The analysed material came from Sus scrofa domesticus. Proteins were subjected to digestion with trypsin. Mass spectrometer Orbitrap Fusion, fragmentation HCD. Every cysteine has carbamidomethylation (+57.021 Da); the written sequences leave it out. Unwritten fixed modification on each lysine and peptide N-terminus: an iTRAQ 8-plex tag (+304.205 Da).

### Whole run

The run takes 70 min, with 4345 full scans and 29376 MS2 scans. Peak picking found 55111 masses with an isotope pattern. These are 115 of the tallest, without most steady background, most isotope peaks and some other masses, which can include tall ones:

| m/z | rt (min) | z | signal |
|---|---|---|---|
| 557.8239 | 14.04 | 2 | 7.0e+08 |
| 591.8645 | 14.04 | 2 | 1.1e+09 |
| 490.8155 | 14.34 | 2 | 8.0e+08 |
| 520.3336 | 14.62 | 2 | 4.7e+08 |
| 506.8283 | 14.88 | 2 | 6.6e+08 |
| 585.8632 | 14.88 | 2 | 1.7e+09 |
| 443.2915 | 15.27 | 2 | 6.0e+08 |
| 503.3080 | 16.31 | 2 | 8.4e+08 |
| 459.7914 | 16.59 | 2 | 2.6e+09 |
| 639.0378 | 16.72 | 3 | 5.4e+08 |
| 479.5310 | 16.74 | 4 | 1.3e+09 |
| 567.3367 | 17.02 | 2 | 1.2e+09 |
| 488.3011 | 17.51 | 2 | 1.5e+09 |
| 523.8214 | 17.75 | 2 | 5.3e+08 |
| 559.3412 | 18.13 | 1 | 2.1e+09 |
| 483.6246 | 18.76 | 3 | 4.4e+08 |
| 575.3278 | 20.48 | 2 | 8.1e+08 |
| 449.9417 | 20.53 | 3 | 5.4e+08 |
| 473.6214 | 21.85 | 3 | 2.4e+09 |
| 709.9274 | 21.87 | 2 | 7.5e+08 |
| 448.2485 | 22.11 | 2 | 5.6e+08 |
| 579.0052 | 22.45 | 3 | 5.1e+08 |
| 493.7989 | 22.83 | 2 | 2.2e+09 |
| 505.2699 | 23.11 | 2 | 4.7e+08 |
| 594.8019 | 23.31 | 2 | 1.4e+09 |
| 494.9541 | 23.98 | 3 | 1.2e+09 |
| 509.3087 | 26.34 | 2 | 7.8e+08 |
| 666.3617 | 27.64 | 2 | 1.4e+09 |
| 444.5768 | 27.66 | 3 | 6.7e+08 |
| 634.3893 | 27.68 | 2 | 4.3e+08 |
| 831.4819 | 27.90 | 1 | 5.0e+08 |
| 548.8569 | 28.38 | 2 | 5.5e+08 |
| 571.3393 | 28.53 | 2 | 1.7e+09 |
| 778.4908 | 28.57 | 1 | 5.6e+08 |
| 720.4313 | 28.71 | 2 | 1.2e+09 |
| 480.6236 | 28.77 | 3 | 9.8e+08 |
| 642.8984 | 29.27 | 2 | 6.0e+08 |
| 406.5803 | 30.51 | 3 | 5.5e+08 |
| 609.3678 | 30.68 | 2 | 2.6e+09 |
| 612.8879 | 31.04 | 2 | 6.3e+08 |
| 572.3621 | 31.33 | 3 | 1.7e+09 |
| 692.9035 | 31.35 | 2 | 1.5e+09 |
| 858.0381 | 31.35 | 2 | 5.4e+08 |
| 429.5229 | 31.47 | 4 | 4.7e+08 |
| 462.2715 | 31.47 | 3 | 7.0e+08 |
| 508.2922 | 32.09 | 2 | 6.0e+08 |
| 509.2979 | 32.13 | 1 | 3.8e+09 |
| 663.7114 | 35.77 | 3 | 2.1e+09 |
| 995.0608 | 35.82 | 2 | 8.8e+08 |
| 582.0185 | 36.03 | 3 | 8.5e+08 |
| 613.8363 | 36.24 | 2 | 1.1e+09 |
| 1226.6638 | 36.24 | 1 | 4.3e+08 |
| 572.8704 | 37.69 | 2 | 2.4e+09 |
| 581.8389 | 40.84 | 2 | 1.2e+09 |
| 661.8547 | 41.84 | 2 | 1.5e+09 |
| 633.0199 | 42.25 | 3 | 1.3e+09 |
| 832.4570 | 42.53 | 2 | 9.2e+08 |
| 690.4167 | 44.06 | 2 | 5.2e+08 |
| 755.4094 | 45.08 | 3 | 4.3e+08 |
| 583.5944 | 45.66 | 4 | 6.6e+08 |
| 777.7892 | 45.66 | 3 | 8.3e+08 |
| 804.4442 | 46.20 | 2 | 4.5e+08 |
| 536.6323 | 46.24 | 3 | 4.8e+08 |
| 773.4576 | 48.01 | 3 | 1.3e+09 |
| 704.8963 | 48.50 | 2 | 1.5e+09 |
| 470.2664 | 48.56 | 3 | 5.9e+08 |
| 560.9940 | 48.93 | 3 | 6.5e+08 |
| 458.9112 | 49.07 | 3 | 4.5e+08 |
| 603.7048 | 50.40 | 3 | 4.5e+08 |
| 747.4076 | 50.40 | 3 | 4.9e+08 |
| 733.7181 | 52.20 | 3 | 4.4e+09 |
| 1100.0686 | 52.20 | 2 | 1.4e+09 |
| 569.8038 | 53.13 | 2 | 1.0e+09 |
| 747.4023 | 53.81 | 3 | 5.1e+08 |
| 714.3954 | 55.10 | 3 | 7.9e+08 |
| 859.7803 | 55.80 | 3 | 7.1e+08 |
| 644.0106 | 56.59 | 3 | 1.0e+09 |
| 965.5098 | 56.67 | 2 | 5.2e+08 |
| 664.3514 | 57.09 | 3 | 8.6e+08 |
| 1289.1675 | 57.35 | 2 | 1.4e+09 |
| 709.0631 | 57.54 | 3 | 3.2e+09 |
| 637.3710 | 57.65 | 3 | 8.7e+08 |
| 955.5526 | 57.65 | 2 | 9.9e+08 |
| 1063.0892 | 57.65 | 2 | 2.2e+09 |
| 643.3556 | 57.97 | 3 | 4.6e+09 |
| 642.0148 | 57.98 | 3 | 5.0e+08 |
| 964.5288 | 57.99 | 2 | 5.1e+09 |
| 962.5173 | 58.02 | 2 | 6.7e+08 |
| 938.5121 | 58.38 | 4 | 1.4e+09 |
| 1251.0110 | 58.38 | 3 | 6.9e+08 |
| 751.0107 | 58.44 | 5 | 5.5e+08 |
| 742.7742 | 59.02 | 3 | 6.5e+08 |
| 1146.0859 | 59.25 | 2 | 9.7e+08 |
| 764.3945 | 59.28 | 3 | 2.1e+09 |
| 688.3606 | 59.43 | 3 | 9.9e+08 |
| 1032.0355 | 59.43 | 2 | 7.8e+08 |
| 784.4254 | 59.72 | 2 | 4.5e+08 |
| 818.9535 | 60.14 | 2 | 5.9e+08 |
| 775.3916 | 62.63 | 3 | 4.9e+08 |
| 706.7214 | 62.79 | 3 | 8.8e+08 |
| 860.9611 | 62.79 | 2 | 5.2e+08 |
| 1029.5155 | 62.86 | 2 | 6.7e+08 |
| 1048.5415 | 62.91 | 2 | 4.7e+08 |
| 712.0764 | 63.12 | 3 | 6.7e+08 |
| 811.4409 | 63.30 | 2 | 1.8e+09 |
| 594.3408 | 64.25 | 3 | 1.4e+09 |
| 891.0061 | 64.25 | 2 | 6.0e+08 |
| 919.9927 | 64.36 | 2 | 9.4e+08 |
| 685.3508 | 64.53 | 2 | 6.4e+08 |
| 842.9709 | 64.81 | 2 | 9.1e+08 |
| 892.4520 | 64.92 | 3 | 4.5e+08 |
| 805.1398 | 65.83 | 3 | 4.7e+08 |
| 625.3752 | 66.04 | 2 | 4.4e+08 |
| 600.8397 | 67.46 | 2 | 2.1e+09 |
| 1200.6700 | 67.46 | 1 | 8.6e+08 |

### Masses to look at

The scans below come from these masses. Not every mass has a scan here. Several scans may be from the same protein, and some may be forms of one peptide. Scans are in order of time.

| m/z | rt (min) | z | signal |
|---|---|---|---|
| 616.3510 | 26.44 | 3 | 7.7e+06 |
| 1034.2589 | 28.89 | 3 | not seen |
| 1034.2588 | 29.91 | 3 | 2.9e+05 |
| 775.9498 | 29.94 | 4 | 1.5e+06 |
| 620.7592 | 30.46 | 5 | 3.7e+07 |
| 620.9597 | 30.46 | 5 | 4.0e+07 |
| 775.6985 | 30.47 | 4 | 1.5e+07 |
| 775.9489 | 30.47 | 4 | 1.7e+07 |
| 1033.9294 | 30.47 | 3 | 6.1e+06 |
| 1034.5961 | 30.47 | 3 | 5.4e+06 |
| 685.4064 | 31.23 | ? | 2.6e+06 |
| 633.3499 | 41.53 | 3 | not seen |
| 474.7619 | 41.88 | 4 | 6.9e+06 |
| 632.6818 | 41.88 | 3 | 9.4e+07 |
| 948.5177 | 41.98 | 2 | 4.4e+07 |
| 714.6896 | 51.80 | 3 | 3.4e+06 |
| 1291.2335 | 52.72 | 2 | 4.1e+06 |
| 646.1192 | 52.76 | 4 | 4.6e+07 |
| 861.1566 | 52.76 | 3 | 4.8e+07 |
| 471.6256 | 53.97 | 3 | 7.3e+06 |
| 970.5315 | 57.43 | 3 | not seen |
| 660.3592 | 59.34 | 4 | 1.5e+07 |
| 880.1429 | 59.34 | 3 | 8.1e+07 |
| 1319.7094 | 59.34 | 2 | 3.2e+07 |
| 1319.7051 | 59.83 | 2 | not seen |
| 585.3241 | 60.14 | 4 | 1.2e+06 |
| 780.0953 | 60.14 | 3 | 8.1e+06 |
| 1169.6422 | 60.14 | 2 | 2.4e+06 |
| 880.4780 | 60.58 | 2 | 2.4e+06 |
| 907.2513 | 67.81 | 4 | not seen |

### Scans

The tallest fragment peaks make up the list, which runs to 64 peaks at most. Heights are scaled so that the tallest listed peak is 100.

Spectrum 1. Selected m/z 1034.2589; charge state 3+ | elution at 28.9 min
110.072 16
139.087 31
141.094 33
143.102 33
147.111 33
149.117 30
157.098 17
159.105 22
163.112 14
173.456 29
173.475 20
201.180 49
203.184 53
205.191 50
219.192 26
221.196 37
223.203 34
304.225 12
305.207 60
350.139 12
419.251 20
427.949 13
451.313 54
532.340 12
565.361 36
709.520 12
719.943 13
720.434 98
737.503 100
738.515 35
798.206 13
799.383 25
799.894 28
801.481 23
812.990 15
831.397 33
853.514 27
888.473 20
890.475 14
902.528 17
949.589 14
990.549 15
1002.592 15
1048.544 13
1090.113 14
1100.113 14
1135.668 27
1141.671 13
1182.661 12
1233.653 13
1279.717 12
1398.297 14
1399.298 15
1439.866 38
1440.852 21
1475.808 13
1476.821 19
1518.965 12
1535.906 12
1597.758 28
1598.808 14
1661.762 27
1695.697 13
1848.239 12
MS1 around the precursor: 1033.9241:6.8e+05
Fragment annotation: {"y1 +K": 451.313, "y2 +N": 565.361, "y4 +HV": 801.481, "y5 +T": 902.528, "y8 +VYD": 1279.717, "y10 +PV": 1475.808, "b1 +K": 737.503, "b3 +PD": 949.589, "b6++ +NKE": 812.990, "a1": 709.520, "immonium H": 110.072, "y10 isotope": 1476.821}
Matches:
1) KPDNKEPVVYDTHVNK at M+1 (0.85)
2) KPDN[+0.9840]KEPVVYDTHVNK (0.10)
The 1 Da shift has two readings: isotope or deamidation.
From: Titin (A0A480SN35)

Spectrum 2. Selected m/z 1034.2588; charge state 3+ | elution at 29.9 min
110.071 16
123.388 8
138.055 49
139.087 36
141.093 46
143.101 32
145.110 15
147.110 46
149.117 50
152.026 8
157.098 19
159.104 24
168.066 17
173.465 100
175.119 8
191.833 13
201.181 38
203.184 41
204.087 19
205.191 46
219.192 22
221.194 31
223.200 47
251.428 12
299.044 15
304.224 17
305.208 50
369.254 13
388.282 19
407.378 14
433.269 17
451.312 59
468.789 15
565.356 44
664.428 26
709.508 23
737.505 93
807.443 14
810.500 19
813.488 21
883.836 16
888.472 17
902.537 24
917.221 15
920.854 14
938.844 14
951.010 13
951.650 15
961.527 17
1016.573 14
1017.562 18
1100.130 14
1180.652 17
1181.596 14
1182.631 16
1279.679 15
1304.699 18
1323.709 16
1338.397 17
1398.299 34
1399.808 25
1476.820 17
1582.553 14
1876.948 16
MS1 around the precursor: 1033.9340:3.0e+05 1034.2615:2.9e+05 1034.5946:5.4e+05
Fragment annotation: {"y1 +K": 451.312, "y2 +N": 565.356, "y3 +V": 664.428, "y5 +TH": 902.537, "y6 +D": 1017.562, "y8 +VY": 1279.679, "y15++": 1182.631, "b1 +K": 737.505, "b1++": 369.254, "b6++": 813.488, "b11++": 1100.130, "a1": 709.508, "immonium H": 110.071}
Matches:
1) KPDN[+0.9840]KEPVVYDTHVNK (0.90)
From: Titin (A0A480SN35)

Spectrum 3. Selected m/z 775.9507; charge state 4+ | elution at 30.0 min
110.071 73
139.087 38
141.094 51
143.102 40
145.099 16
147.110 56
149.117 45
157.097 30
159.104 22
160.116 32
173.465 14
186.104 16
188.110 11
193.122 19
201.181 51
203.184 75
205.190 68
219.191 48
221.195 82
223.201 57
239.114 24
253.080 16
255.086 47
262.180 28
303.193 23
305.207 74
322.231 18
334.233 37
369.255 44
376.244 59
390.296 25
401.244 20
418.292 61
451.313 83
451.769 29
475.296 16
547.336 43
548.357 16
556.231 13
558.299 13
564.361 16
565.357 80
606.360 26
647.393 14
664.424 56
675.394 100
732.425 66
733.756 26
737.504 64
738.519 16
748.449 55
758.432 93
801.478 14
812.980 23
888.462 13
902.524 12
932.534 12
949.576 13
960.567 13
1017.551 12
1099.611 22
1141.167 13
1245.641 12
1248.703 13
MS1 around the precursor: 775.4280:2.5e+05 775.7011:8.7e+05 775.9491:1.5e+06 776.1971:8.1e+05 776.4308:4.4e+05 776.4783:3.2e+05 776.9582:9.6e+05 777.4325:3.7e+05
Fragment annotation: {"y1 +K": 451.313, "y2 +N": 565.357, "y3 +V": 664.424, "y4 +H": 801.478, "y4++": 401.244, "y5 +T": 902.524, "y5++": 451.769, "y6 +D": 1017.551, "b1 +K": 737.504, "b1++": 369.255, "b3 +PD": 949.576, "b3++": 475.296, "b5++ +NK": 748.449, "b6++ +E": 812.980, "b9++ +PVV": 960.567, "b11++ +YD": 1099.611, "y3-NH3": 647.393, "internal PDNKE": 888.462, "immonium H": 110.071, "cleaved tag": 305.207}
Matches:
1) KPDNKEPVVYDTHVNK at M+1 (0.99)
From: Titin (A0A480SN35)

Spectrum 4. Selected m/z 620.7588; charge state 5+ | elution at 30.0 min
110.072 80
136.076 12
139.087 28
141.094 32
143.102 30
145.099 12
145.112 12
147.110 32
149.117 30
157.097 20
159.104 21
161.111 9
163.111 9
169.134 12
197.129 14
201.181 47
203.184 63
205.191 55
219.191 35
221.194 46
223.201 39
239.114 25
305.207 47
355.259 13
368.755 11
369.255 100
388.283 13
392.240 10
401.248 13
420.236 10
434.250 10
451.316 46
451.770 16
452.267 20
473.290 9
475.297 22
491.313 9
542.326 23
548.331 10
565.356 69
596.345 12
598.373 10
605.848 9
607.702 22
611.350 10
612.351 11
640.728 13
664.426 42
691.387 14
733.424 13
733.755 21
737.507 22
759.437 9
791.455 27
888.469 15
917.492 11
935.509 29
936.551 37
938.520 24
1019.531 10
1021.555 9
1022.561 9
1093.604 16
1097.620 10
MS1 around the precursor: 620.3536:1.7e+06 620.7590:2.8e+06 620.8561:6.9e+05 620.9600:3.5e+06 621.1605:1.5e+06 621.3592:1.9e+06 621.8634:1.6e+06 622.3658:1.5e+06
Relative to scan 2, the neutral mass is about 1.00 Da lighter. The peaks in common include that scan's b1, b1++, y1, y2 and y3.
Fragment annotation: {"y1 +K": 451.316, "y2 +N": 565.356, "y3 +V": 664.426, "y4++ +H": 401.248, "y5++ +T": 451.770, "b1 +K": 737.507, "b1++": 369.255, "b3++ +PD": 475.297, "b6+++ +NKE": 542.326, "b8+++ +PV": 607.702, "b9+++ +V": 640.728, "b11+++ +YD": 733.424, "y2-NH3": 548.331, "internal PDNKE": 888.469, "immonium H": 110.072, "immonium Y": 136.076, "b11+++ isotope": 733.755}
Matches:
1) KPDNKEPVVYDTHVNK (0.99)
From: Titin (A0A480SN35)

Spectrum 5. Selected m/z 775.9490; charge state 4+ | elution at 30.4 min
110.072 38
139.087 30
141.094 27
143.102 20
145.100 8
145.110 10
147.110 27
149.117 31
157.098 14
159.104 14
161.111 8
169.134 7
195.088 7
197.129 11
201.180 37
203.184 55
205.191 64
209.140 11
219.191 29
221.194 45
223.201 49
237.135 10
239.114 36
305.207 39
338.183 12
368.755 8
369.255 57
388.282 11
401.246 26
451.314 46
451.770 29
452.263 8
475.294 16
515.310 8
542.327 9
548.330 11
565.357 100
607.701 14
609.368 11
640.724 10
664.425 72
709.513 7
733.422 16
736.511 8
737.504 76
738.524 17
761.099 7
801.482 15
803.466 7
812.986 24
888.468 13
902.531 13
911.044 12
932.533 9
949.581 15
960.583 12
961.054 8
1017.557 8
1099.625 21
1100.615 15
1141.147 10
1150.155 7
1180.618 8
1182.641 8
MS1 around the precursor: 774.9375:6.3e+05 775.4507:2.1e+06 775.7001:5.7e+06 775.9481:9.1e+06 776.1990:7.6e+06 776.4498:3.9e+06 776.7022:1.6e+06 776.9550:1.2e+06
Fragment annotation: {"y1 +K": 451.314, "y2 +N": 565.357, "y3 +V": 664.425, "y4 +H": 801.482, "y4++": 401.246, "y5 +T": 902.531, "y5++": 451.770, "y6 +D": 1017.557, "y7 +Y": 1180.618, "b1 +K": 737.504, "b1++": 369.255, "b3 +PD": 949.581, "b3++": 475.294, "b6++ +NKE": 812.986, "b6+++": 542.327, "b8++ +PV": 911.044, "b8+++": 607.701, "b9++ +V": 960.583, "b9+++": 640.724, "b11++ +YD": 1099.625, "b11+++": 733.422, "b12++ +T": 1150.155, "y2-NH3": 548.330, "b12-H2O++": 1141.147, "a1": 709.513, "internal PV-CO": 169.134, "internal PV": 197.129, "internal HV-CO": 209.140, "internal HV": 237.135, "internal TH": 239.114, "internal PDNKE": 888.468, "immonium H": 110.072}
Matches:
1) KPDNKEPVVYDTHVNK at M+1 (0.99)
From: Titin (A0A480SN35)

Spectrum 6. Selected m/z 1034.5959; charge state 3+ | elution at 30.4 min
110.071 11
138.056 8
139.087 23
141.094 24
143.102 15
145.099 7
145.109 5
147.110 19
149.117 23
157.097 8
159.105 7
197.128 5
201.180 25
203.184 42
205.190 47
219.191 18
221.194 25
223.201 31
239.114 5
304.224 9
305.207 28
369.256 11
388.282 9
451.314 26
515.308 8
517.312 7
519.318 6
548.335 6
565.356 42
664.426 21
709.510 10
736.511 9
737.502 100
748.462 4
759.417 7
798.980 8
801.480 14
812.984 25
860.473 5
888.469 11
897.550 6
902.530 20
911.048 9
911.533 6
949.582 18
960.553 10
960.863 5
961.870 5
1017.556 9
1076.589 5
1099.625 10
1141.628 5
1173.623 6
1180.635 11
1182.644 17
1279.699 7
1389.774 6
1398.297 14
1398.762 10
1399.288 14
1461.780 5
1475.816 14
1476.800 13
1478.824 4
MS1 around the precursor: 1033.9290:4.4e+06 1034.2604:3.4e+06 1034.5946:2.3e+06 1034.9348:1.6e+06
Fragment annotation: {"y1 +K": 451.314, "y2 +N": 565.356, "y3 +V": 664.426, "y4 +H": 801.480, "y5 +T": 902.530, "y6 +D": 1017.556, "y7 +Y": 1180.635, "y8 +V": 1279.699, "y10 +PV": 1475.816, "b1 +K": 737.502, "b1++": 369.256, "b3 +PD": 949.582, "b5++ +NK": 748.462, "b6++ +E": 812.984, "b8++ +PV": 911.048, "b11++ +VYD": 1099.625, "y2-NH3": 548.335, "y15-NH3++": 1173.623, "b12-NH3++": 1141.628, "a1": 709.510, "internal PV": 197.128, "internal TH": 239.114, "internal PDNKE": 888.469, "immonium H": 110.071}
Matches:
1) KPDNKEPVVYDTHVNK at M+2 (0.99)
From: Titin (A0A480SN35)

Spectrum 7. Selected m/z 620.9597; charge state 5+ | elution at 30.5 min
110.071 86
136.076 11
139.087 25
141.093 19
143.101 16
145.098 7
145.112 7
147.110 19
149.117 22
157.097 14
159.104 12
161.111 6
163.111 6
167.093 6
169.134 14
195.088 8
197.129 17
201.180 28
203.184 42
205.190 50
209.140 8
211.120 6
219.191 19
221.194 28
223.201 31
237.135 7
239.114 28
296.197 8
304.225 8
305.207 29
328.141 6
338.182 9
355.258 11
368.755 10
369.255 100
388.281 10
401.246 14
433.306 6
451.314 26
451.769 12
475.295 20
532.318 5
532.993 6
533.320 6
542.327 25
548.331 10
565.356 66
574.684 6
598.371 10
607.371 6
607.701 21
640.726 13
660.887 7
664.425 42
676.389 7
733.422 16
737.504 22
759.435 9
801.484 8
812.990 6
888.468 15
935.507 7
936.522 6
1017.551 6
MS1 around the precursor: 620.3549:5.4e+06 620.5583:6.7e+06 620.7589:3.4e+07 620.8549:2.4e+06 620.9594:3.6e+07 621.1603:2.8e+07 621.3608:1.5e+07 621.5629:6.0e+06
Fragment annotation: {"y1 +K": 451.314, "y2 +N": 565.356, "y3 +V": 664.425, "y4 +H": 801.484, "y4++": 401.246, "y5++ +T": 451.769, "y6 +D": 1017.551, "b1 +K": 737.504, "b1++": 369.255, "b3++ +PD": 475.295, "b4++ +N": 532.318, "b6++ +KE": 812.990, "b6+++": 542.327, "b7+++ +P": 574.684, "b8+++ +V": 607.701, "b9+++ +V": 640.726, "b11+++ +YD": 733.422, "y1-H2O": 433.306, "y2-NH3": 548.331, "internal PV-CO": 169.134, "internal PV": 197.129, "internal HV-CO": 209.140, "internal HV": 237.135, "internal TH": 239.114, "internal PVV": 296.197, "internal THV": 338.182, "internal NKE": 676.389, "internal PDNKE": 888.468, "immonium H": 110.071, "immonium Y": 136.076}
Matches:
1) KPDNKEPVVYDTHVNK at M+1 (0.99)
From: Titin (A0A480SN35)

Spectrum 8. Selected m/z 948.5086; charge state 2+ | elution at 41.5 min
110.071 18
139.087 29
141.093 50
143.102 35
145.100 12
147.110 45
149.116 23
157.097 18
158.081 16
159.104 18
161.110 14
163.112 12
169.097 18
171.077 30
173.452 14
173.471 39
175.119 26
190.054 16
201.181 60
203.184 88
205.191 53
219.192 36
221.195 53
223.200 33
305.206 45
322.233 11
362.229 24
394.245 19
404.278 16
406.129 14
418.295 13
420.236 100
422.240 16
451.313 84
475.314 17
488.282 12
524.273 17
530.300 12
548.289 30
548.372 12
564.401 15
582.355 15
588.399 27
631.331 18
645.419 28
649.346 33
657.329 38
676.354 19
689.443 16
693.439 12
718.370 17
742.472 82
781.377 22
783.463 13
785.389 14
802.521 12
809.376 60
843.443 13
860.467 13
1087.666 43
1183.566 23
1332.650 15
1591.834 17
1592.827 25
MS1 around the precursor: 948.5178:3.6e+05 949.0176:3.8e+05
Fragment annotation: {"y1 +K": 451.313, "y2 +L": 564.401, "y3 +E": 693.439, "y7": 1087.666, "b1 +D": 420.236, "b2 +Q": 548.289, "b3 +T": 649.346, "b4 +C": 809.376, "b9": 1332.650, "b3-H2O": 631.331, "a4": 781.377, "internal PPSIE": 524.273}
Matches:
1) DQTCPPSIELK (0.90)
From: Titin (A0A480SN35)

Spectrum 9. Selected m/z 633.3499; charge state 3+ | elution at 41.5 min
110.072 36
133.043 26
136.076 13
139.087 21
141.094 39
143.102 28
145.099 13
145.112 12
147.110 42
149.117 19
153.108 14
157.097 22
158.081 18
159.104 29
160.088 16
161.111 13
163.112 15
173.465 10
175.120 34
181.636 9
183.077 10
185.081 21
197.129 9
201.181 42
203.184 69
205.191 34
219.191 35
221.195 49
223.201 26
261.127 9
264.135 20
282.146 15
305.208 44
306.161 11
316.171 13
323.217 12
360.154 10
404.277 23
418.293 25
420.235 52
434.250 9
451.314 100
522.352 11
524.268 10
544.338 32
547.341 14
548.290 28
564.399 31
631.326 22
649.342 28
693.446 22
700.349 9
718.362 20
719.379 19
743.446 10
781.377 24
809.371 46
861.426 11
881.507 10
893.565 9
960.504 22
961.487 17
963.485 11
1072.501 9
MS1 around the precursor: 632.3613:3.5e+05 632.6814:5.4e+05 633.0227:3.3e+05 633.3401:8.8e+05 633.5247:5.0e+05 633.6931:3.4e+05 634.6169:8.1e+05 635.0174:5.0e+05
Fragment annotation: {"y1 +K": 451.314, "y2 +L": 564.399, "y3 +E": 693.446, "y5 +SI": 893.565, "y7++ +PP": 544.338, "b1 +D": 420.235, "b2 +Q": 548.290, "b3 +T": 649.342, "b4 +C": 809.371, "b3-H2O": 631.326, "b7-H2O": 1072.501, "a4": 781.377, "internal PPS-H2O": 264.135, "internal PPS": 282.146, "internal PPSIE": 524.268, "immonium C(cam)": 133.043}
Matches:
1) DQTCPPSIELK at M+2 (0.99)
From: Titin (A0A480SN35)

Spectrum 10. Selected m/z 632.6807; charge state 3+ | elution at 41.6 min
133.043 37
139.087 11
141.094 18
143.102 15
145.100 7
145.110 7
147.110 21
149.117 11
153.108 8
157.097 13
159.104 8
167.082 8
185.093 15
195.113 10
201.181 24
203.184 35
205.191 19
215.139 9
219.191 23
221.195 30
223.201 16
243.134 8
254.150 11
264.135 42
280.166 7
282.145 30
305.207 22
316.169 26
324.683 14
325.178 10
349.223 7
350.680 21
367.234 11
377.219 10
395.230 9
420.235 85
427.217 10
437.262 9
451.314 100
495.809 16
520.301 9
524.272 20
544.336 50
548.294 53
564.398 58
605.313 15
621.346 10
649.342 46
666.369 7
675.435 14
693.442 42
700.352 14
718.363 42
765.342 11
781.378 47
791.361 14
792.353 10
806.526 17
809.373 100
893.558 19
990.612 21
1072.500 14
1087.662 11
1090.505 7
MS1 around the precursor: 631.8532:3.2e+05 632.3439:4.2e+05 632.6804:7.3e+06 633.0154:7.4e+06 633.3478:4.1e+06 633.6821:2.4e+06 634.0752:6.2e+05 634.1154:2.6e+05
The same neutral mass as scan 8, at another charge and at about the same time. The peaks in common include scan 8's b1, b2, b3, b4, y1, y2, y3 and y7.
Fragment annotation: {"y1 +K": 451.314, "y2 +L": 564.398, "y3 +E": 693.442, "y4 +I": 806.526, "y5 +S": 893.558, "y6 +P": 990.612, "y6++": 495.809, "y7 +P": 1087.662, "y7++": 544.336, "b1 +D": 420.235, "b2 +Q": 548.294, "b3 +T": 649.342, "b4 +C": 809.373, "b7 +PPS": 1090.505, "y3-H2O": 675.435, "y9-NH3++": 666.369, "b4-H2O": 791.361, "b4-NH3": 792.353, "b7-H2O": 1072.500, "a2": 520.301, "a3": 621.346, "a4": 781.378, "internal PS-CO": 157.097, "internal PS-H2O": 167.082, "internal PS": 185.093, "internal PP": 195.113, "internal IE-CO": 215.139, "internal IE": 243.134, "internal PPS-H2O": 264.135, "internal PPS": 282.145, "internal PPSI": 395.230, "internal PSIE": 427.217, "internal PPSIE": 524.272, "immonium C(cam)": 133.043}
Matches:
1) DQTCPPSIELK (0.99)
From: Titin (A0A480SN35)

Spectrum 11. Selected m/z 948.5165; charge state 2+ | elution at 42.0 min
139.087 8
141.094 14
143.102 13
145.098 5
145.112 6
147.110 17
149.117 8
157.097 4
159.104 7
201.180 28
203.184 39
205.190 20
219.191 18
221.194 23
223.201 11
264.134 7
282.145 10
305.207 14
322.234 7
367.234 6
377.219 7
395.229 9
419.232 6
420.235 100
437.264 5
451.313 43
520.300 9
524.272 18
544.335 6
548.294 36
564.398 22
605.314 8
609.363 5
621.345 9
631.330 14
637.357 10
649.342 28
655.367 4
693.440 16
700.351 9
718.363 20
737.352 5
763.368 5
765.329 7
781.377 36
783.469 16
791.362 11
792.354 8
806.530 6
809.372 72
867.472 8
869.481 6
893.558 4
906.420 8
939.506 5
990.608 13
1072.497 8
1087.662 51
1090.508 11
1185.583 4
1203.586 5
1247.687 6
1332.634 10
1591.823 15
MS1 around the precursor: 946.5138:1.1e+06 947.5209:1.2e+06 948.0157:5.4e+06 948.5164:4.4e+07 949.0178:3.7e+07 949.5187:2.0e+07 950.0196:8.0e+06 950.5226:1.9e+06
The same neutral mass as scan 10, in a different charge state and at about the same time. Shared peaks include scan 10's y1, y2, y3, y4, y5, y6, y7 and y7++.
Fragment annotation: {"y1 +K": 451.313, "y2 +L": 564.398, "y3 +E": 693.440, "y4 +I": 806.530, "y5 +S": 893.558, "y6 +P": 990.608, "y7 +P": 1087.662, "y7++": 544.335, "y8 +C": 1247.687, "b1 +D": 420.235, "b2 +Q": 548.294, "b3 +T": 649.342, "b4 +C": 809.372, "b5 +P": 906.420, "b7 +PS": 1090.508, "b8 +I": 1203.586, "b9 +E": 1332.634, "b3-H2O": 631.330, "b4-H2O": 791.362, "b4-NH3": 792.354, "b7-H2O": 1072.497, "b8-H2O": 1185.583, "a2": 520.300, "a3": 621.345, "a4": 781.377, "prec-H2O++": 939.506, "internal PPS-H2O": 264.134, "internal PPS": 282.145, "internal PPSI": 395.229, "internal PPSIE": 524.272}
Matches:
1) DQTCPPSIELK (0.99)
From: Titin (A0A480SN35)

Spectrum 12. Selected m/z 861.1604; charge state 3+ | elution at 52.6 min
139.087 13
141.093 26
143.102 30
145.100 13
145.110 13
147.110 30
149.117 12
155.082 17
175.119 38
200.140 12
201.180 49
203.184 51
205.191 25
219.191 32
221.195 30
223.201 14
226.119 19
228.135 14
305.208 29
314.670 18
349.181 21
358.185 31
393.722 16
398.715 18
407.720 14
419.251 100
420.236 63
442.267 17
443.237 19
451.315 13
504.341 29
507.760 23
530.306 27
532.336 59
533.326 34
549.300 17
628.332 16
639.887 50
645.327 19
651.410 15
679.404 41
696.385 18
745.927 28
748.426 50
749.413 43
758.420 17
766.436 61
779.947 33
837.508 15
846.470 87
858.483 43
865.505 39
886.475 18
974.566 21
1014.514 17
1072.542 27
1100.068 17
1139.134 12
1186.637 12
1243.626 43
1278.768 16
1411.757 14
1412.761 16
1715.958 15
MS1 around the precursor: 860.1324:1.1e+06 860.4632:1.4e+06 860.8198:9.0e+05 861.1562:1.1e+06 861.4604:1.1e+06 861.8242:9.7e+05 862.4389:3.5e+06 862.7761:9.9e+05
Fragment annotation: {"y1 +R": 175.119, "y5": 549.300, "y7 +TV": 749.413, "y8 +P": 846.470, "y9 +K": 1278.768, "y9++": 639.887, "y11++ +PD": 745.927, "y14 +PGA": 1715.958, "y14++": 858.483, "b1 +N": 419.251, "b2 +L": 532.336, "b3 +F": 679.404, "b4 +S": 766.436, "b5 +V": 865.505, "b4-H2O": 748.426, "a2": 504.341, "a3": 651.410, "a5": 837.508, "internal PG": 155.082, "internal PGA": 226.119}
Matches:
1) NLFSVPGAPDKPTVSSVTR at M+1 (0.99)
From: Titin (A0A480SN35)

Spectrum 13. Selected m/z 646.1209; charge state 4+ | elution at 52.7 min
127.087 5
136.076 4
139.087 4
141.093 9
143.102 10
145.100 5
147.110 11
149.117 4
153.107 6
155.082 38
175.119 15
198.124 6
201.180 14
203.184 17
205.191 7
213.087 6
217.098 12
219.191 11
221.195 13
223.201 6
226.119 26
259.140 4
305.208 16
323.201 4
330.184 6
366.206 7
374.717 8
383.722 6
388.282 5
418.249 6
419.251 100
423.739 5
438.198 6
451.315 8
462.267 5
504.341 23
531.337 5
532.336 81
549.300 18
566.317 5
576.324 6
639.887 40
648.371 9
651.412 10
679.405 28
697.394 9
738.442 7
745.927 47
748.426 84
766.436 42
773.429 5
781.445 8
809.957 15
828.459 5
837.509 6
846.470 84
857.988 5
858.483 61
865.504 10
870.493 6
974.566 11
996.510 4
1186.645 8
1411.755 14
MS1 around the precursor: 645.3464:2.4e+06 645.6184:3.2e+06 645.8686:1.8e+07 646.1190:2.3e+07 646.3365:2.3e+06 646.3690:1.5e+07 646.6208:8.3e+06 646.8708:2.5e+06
Fragment annotation: {"y1 +R": 175.119, "y4 +SVT": 462.267, "y5 +S": 549.300, "y6 +V": 648.371, "y8 +PT": 846.470, "y8++": 423.739, "y9++ +K": 639.887, "y10++ +D": 697.394, "y11++ +P": 745.927, "y12++ +A": 781.445, "y13++ +G": 809.957, "y14++ +P": 858.483, "b1 +N": 419.251, "b2 +L": 532.336, "b3 +F": 679.405, "b4 +S": 766.436, "b5 +V": 865.504, "y2-NH3": 259.140, "y7-H2O++": 366.206, "y8-H2O": 828.459, "b4-H2O": 748.426, "a2": 504.341, "a3": 651.412, "a4": 738.442, "a5": 837.509, "internal PG-CO": 127.087, "internal PG": 155.082, "internal PD": 213.087, "internal PGA": 226.119, "internal PGAPD": 438.198, "internal PGAPDK": 870.493}
Matches:
1) NLFSVPGAPDKPTVSSVTR at M+1 (0.99)
From: Titin (A0A480SN35)

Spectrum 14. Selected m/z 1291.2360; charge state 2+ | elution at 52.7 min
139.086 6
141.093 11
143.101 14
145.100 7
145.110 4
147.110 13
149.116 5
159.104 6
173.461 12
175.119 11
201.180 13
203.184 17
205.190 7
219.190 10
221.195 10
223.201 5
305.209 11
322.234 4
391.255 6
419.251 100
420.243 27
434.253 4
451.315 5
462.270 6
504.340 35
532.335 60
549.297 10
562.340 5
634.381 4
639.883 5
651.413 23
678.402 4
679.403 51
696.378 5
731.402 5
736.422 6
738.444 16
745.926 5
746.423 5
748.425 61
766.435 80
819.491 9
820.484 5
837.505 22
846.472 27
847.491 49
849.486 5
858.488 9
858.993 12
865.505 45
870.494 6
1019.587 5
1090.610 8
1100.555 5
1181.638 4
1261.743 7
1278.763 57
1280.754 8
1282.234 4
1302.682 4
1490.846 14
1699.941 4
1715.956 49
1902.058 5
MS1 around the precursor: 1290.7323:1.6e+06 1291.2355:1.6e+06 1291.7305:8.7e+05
Fragment annotation: {"y1 +R": 175.119, "y4 +SVT": 462.270, "y5 +S": 549.297, "y8 +PTV": 846.472, "y9 +K": 1278.763, "y9++": 639.883, "y11 +PD": 1490.846, "y11++": 745.926, "y14 +PGA": 1715.956, "y14++": 858.488, "y16 +SV": 1902.058, "b1 +N": 419.251, "b2 +L": 532.335, "b3 +F": 679.403, "b4 +S": 766.435, "b5 +V": 865.505, "b7 +PG": 1019.587, "b8 +A": 1090.610, "b10 +PD": 1302.682, "y7-H2O": 731.402, "y9-NH3": 1261.743, "y14-H2O++": 849.486, "b4-H2O": 748.425, "b5-H2O": 847.491, "b11-H2O++": 858.993, "a1": 391.255, "a2": 504.340, "a3": 651.413, "a4": 738.444, "a5": 837.505, "prec-NH3++": 1282.234, "internal PGAPDK": 870.494, "cleaved tag": 305.209, "y11++ isotope": 746.423}
Matches:
1) NLFSVPGAPDKPTVSSVTR at M+1 (0.99)
From: Titin (A0A480SN35)

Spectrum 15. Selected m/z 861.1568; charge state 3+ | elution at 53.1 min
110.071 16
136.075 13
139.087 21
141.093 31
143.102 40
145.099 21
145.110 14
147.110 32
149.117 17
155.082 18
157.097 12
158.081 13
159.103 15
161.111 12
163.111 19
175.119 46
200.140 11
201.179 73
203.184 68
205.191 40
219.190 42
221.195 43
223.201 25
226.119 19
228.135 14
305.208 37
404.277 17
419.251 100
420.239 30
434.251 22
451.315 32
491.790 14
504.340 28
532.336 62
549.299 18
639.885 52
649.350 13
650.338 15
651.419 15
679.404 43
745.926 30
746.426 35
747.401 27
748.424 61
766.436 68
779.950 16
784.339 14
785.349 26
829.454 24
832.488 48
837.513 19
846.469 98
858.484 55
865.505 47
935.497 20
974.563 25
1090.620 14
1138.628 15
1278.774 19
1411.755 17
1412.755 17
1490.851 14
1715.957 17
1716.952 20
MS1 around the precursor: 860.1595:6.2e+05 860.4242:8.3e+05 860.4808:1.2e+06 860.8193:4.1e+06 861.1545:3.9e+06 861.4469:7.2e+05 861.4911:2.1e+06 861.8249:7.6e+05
Fragment annotation: {"y1 +R": 175.119, "y5": 549.299, "y8 +PTV": 846.469, "y9 +K": 1278.774, "y9++": 639.885, "y11 +PD": 1490.851, "y11++": 745.926, "y14 +PGA": 1715.957, "y14++": 858.484, "b1 +N": 419.251, "b2 +L": 532.336, "b3 +F": 679.404, "b4 +S": 766.436, "b5 +V": 865.505, "b8 +PGA": 1090.620, "y8-NH3": 829.454, "b4-H2O": 748.424, "a2": 504.340, "a3": 651.419, "a5": 837.513, "internal PG": 155.082, "internal PGA": 226.119, "y11++ isotope": 746.426, "y14 isotope": 1716.952}
Matches:
1) NLFSVPGAPDKPTVSSVTR at M+1 (0.99)
From: Titin (A0A480SN35)

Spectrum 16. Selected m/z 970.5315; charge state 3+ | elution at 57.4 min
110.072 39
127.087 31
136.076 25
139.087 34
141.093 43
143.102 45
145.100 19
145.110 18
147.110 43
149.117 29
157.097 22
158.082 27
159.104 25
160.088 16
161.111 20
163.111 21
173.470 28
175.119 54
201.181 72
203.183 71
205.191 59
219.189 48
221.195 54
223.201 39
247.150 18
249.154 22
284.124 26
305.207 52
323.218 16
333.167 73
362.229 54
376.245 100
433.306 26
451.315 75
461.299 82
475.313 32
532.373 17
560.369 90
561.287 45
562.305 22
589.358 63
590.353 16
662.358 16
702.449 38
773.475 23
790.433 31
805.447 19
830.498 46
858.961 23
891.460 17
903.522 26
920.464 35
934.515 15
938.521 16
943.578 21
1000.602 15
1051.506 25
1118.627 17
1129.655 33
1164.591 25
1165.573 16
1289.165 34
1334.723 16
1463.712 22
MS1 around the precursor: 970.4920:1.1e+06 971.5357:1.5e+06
Fragment annotation: {"y1 +R": 175.119, "b1 +A": 376.245, "b2 +V": 475.313, "b3 +N": 589.358, "b4 +I": 702.449, "b5 +A": 773.475, "b6 +G": 830.498, "b7 +I": 943.578, "b8 +G": 1000.602, "b9 +E": 1129.655, "y5-CH4SO": 934.515}
Matches:
1) AVNIAGIGEPGEVTDAIEM[+15.9949]KDR (0.80)
2) anything else (0.20)
From: Titin (A0A480SN35), if the peptide is right

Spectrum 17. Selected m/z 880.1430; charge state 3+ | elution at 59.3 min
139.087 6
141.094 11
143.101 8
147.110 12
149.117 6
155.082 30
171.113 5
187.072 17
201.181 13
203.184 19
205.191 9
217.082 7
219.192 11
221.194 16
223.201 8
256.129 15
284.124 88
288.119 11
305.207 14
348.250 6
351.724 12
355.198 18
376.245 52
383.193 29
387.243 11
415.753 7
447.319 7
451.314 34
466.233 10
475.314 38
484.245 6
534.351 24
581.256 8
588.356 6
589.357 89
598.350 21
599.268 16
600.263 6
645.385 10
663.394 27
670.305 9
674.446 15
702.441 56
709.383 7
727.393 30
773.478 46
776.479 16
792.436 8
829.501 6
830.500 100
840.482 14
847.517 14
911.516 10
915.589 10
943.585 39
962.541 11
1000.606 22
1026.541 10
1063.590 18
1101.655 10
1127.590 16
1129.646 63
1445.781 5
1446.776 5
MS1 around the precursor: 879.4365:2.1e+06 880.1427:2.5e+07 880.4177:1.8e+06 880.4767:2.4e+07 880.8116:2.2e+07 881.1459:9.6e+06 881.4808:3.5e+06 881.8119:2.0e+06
Fragment annotation: {"y1 +K": 451.314, "y2 +M[+15.9949]": 598.350, "y3 +E": 727.393, "y4 +I": 840.482, "y5 +A": 911.516, "y6 +D": 1026.541, "y7 +T": 1127.590, "b1 +A": 376.245, "b2 +V": 475.314, "b3 +N": 589.357, "b4 +I": 702.441, "b5 +A": 773.478, "b6 +G": 830.500, "b7 +I": 943.585, "b8 +G": 1000.606, "b9 +E": 1129.646, "y2-CH4SO": 534.351, "y3-CH4SO": 663.394, "y3-H2O": 709.383, "y3-H2O++": 355.198, "y4-CH4SO": 776.479, "y5-CH4SO": 847.517, "y6-CH4SO": 962.541, "y7-CH4SO": 1063.590, "y11-CH4SO": 1445.781, "a1": 348.250, "a2": 447.319, "a4": 674.446, "a7": 915.589, "a9": 1101.655, "internal PG": 155.082, "internal GI": 171.113, "internal GE": 187.072, "internal TD": 217.082, "internal GEP": 284.124, "internal TDA": 288.119, "internal PGEV": 383.193, "internal PGEVTD": 599.268, "y11-CH4SO isotope": 1446.776}
Matches:
1) AVNIAGIGEPGEVTDAIEM[+15.9949]K (0.99)
From: Titin (A0A480SN35)

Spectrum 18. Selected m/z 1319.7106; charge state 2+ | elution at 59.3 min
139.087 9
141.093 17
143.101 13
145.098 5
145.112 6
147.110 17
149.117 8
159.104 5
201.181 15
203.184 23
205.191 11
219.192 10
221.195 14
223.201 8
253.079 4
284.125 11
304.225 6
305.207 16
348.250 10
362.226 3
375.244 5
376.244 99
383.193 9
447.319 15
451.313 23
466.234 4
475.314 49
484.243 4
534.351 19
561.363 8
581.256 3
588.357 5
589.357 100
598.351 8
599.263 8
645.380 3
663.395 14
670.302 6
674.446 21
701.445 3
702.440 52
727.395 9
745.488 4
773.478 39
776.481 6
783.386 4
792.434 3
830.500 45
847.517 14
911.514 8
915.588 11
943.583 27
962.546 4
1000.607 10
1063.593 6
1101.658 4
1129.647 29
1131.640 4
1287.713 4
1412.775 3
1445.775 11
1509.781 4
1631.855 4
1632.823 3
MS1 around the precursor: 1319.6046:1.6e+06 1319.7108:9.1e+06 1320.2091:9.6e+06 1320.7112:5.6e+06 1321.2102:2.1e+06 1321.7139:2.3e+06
Same neutral mass as scan 17, at another charge and at about the same time. The peaks in common include scan 17's b6, b7, b8, b9, y1, y2, y3 and y5.
Fragment annotation: {"y1 +K": 451.313, "y2 +M[+15.9949]": 598.351, "y3 +E": 727.395, "y5 +AI": 911.514, "y11": 1509.781, "b1 +A": 376.244, "b2 +V": 475.314, "b3 +N": 589.357, "b4 +I": 702.440, "b5 +A": 773.478, "b6 +G": 830.500, "b7 +I": 943.583, "b8 +G": 1000.607, "b9 +E": 1129.647, "b12 +PGE": 1412.775, "y2-CH4SO": 534.351, "y3-CH4SO": 663.395, "y4-CH4SO": 776.481, "y5-CH4SO": 847.517, "y6-CH4SO": 962.546, "y7-CH4SO": 1063.593, "y11-CH4SO": 1445.775, "a1": 348.250, "a2": 447.319, "a3": 561.363, "a4": 674.446, "a5": 745.488, "a7": 915.588, "a9": 1101.658, "prec-CH4SO++": 1287.713, "internal GEP": 284.125, "internal PGEV": 383.193, "internal PGEVTD": 599.263}
Matches:
1) AVNIAGIGEPGEVTDAIEM[+15.9949]K (0.99)
From: Titin (A0A480SN35)

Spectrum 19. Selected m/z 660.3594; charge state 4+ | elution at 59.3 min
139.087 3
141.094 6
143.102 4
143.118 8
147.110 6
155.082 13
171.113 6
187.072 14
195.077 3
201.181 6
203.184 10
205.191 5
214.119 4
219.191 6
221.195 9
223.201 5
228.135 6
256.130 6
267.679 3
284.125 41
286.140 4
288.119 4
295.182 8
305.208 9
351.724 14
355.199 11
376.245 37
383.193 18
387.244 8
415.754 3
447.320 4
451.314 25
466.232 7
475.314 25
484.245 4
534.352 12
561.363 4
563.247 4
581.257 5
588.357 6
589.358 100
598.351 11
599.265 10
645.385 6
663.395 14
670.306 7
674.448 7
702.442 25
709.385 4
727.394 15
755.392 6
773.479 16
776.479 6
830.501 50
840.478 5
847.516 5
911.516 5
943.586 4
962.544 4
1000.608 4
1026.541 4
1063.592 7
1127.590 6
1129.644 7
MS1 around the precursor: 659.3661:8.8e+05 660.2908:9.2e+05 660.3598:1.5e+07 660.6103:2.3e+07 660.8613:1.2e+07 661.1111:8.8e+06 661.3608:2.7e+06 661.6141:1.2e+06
The same neutral mass as scan 17, at another charge and at about the same time. Shared peaks include that scan's b9, y1, y2, y3, y4, y5, y6 and y7.
Fragment annotation: {"y1 +K": 451.314, "y2 +M[+15.9949]": 598.351, "y3 +E": 727.394, "y4 +I": 840.478, "y5 +A": 911.516, "y6 +D": 1026.541, "y7 +T": 1127.590, "y11++": 755.392, "b1 +A": 376.245, "b2 +V": 475.314, "b3 +N": 589.358, "b4 +I": 702.442, "b5 +A": 773.479, "b6 +G": 830.501, "b7 +I": 943.586, "b8 +G": 1000.608, "b9 +E": 1129.644, "y2-CH4SO": 534.352, "y3-CH4SO": 663.395, "y3-H2O": 709.385, "y3-H2O++": 355.199, "y4-CH4SO": 776.479, "y5-CH4SO": 847.516, "y6-CH4SO": 962.544, "y7-CH4SO": 1063.592, "a2": 447.320, "a3": 561.363, "a4": 674.448, "internal GI-CO": 143.118, "internal PG": 155.082, "internal GI": 171.113, "internal GE": 187.072, "internal VN": 214.119, "internal NI": 228.135, "internal GEP": 284.125, "internal GEV": 286.140, "internal TDA": 288.119, "internal PGEV": 383.193, "internal PGEVTD": 599.265}
Matches:
1) AVNIAGIGEPGEVTDAIEM[+15.9949]K (0.99)
From: Titin (A0A480SN35)

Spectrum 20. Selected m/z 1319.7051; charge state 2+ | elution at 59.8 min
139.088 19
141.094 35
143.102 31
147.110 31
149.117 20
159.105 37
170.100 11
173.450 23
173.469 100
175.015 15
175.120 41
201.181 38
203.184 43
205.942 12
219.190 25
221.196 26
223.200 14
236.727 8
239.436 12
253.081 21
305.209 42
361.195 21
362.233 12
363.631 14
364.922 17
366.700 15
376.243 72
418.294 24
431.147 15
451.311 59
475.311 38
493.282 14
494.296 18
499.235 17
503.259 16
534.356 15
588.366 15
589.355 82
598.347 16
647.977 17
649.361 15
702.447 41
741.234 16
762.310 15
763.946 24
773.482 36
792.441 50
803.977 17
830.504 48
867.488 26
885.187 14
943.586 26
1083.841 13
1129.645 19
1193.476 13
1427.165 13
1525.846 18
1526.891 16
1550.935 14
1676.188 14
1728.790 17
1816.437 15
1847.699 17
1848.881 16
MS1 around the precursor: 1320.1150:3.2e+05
Same precursor as scan 18. Shared peaks include scan 18's b3, b4, b5, b6, b7, b9, y1 and y2.
Fragment annotation: {"y1 +K": 451.311, "y2 +M[+15.9949]": 598.347, "b1 +A": 376.243, "b2 +V": 475.311, "b3 +N": 589.355, "b4 +I": 702.447, "b5 +A": 773.482, "b6 +G": 830.504, "b7 +I": 943.586, "b9 +GE": 1129.645, "y15-NH3": 1848.881, "cleaved tag": 305.209}
Matches:
1) AVNIAGIGEPGEVTDAIEM[+15.9949]K (0.99)
From: Titin (A0A480SN35)

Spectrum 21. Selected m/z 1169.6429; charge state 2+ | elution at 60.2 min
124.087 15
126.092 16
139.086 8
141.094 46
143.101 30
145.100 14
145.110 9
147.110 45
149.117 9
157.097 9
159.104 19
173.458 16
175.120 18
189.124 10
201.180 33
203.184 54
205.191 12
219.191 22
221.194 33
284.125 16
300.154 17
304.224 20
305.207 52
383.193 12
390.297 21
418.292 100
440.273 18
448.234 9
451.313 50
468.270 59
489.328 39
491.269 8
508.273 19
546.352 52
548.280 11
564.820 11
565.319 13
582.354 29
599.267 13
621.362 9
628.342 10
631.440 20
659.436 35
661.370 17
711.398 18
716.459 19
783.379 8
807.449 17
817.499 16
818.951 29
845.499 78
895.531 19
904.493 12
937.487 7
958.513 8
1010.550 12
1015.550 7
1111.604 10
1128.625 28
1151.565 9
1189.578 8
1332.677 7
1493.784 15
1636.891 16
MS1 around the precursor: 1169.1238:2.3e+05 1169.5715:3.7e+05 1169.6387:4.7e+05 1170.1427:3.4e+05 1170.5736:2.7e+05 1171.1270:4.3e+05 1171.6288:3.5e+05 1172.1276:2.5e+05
Fragment annotation: {"y1 +K": 451.313, "y2 +M": 582.354, "y3 +E": 711.398, "y5 +AI": 895.531, "y6 +D": 1010.550, "y7 +T": 1111.604, "y11": 1493.784, "b1 +I": 418.292, "b2 +A": 489.328, "b3 +G": 546.352, "b4 +I": 659.436, "b5 +G": 716.459, "b6 +E": 845.499, "b9 +PGE": 1128.625, "y4-NH3": 807.449, "a1": 390.297, "a4": 631.440, "a6": 817.499, "internal GEP": 284.125, "internal IGE": 300.154, "internal PGEV": 383.193, "internal PGEVTD": 599.267}
Matches:
1) IAGIGEPGEVTDAIEMK (0.99)
From: Titin (A0A480SN35)

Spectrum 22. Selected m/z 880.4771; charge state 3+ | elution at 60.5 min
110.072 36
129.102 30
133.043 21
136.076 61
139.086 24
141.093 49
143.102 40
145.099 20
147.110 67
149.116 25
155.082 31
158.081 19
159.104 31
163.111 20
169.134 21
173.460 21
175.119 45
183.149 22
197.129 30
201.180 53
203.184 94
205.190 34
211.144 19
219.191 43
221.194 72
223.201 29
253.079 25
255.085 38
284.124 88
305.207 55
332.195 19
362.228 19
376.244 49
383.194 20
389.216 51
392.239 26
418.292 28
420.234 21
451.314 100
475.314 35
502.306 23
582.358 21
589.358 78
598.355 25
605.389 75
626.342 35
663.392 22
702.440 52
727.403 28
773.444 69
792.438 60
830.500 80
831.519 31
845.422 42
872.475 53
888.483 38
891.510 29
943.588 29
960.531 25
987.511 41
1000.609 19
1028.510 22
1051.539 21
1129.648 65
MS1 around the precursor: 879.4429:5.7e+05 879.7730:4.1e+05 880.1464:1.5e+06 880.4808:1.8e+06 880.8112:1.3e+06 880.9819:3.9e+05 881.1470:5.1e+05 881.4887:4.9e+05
Fragment annotation: {"y1 +K": 451.314, "y2 +M[+15.9949]": 598.355, "y3 +E": 727.403, "b1 +A": 376.244, "b2 +V": 475.314, "b3 +N": 589.358, "b4 +I": 702.440, "b6 +AG": 830.500, "b7 +I": 943.588, "b8 +G": 1000.609, "b9 +E": 1129.648, "y3-CH4SO": 663.392, "internal GEP": 284.124, "internal PGEV": 383.194}
Matches:
1) AVNIAGIGEPGEVTDAIEM[+15.9949]K at M+1 (0.65)
2) AVNIAGIGEP[+15.9949]GEVTDAIEMK at M+1 (0.35)
The peaks do not settle the modification site.
From: Titin (A0A480SN35)

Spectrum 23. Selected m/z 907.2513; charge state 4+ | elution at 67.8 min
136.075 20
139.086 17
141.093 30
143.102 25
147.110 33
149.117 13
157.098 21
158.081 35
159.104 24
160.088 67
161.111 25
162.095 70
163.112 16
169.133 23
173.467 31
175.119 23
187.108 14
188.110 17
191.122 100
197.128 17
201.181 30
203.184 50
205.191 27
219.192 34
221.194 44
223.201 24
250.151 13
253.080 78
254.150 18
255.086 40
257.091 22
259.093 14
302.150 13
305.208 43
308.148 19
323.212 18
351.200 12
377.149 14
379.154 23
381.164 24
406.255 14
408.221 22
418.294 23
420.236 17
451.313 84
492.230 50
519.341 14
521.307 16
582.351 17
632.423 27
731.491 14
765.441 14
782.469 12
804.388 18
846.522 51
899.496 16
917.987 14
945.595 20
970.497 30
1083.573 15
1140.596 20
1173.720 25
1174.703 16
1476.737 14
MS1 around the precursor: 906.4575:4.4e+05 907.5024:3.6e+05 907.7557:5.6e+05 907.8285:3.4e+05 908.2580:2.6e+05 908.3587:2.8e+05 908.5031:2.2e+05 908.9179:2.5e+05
Fragment annotation: {"y1 +K": 451.313, "y10": 1476.737, "b1 +T": 406.255, "b2 +I": 519.341, "b3 +I": 632.423, "b4 +V": 731.491, "b5 +D": 846.522, "b6 +V": 945.595, "b8 +LD": 1173.720, "cleaved tag": 305.208}
Matches:
1) TIIVDVLDVPGPVGIPFLPHNLTTDSCK (0.90)
From: Titin (A0A480SN35)

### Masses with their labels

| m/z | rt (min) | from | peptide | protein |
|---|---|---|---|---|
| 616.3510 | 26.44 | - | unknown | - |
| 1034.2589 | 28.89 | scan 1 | KPDNKEPVVYDTHVNK at M+1 | Titin (A0A480SN35) |
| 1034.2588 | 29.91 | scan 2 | KPDN[+0.9840]KEPVVYDTHVNK | Titin (A0A480SN35) |
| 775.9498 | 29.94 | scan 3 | KPDNKEPVVYDTHVNK at M+1 | Titin (A0A480SN35) |
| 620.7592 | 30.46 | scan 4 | KPDNKEPVVYDTHVNK | Titin (A0A480SN35) |
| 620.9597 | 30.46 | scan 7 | KPDNKEPVVYDTHVNK at M+1 | Titin (A0A480SN35) |
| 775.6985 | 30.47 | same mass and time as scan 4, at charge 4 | KPDNKEPVVYDTHVNK | Titin (A0A480SN35) |
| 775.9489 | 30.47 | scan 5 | KPDNKEPVVYDTHVNK at M+1 | Titin (A0A480SN35) |
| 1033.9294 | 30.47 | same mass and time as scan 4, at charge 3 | KPDNKEPVVYDTHVNK | Titin (A0A480SN35) |
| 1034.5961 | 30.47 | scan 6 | KPDNKEPVVYDTHVNK at M+2 | Titin (A0A480SN35) |
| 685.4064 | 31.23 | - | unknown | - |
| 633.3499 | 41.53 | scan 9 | DQTCPPSIELK at M+2 | Titin (A0A480SN35) |
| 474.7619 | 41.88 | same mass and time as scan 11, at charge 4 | DQTCPPSIELK | Titin (A0A480SN35) |
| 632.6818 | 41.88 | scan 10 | DQTCPPSIELK | Titin (A0A480SN35) |
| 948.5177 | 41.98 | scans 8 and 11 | DQTCPPSIELK | Titin (A0A480SN35) |
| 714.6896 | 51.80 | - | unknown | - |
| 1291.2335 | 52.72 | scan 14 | NLFSVPGAPDKPTVSSVTR at M+1 | Titin (A0A480SN35) |
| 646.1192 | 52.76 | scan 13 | NLFSVPGAPDKPTVSSVTR at M+1 | Titin (A0A480SN35) |
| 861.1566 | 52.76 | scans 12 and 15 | NLFSVPGAPDKPTVSSVTR at M+1 | Titin (A0A480SN35) |
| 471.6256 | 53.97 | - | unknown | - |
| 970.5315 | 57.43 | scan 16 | AVNIAGIGEPGEVTDAIEM[+15.9949]KDR (uncertain) | Titin (A0A480SN35), if the peptide is right |
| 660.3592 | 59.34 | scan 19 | AVNIAGIGEPGEVTDAIEM[+15.9949]K | Titin (A0A480SN35) |
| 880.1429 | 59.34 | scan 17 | AVNIAGIGEPGEVTDAIEM[+15.9949]K | Titin (A0A480SN35) |
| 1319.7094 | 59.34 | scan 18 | AVNIAGIGEPGEVTDAIEM[+15.9949]K | Titin (A0A480SN35) |
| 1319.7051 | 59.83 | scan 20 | AVNIAGIGEPGEVTDAIEM[+15.9949]K | Titin (A0A480SN35) |
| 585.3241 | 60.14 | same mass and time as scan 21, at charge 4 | IAGIGEPGEVTDAIEMK | Titin (A0A480SN35) |
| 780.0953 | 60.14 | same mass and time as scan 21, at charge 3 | IAGIGEPGEVTDAIEMK | Titin (A0A480SN35) |
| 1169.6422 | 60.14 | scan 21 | IAGIGEPGEVTDAIEMK | Titin (A0A480SN35) |
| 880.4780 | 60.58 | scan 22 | AVNIAGIGEPGEVTDAIEM[+15.9949]K at M+1 (site uncertain) | Titin (A0A480SN35) |
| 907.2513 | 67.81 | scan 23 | TIIVDVLDVPGPVGIPFLPHNLTTDSCK | Titin (A0A480SN35) |

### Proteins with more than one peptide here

- Scans 1, 2, 3, 4, 5, 6, 7, 8, 9, 10, 11, 12, 13, 14, 15, 17, 18, 19, 20, 21, 22 and 23: 6 peptides of Titin (A0A480SN35). These scans cover residues 10888-10898, 10932-10947, 11087-11105, 11272-11291 and 11382-11409 of its 28113 residues. Scan 16 may belong here too.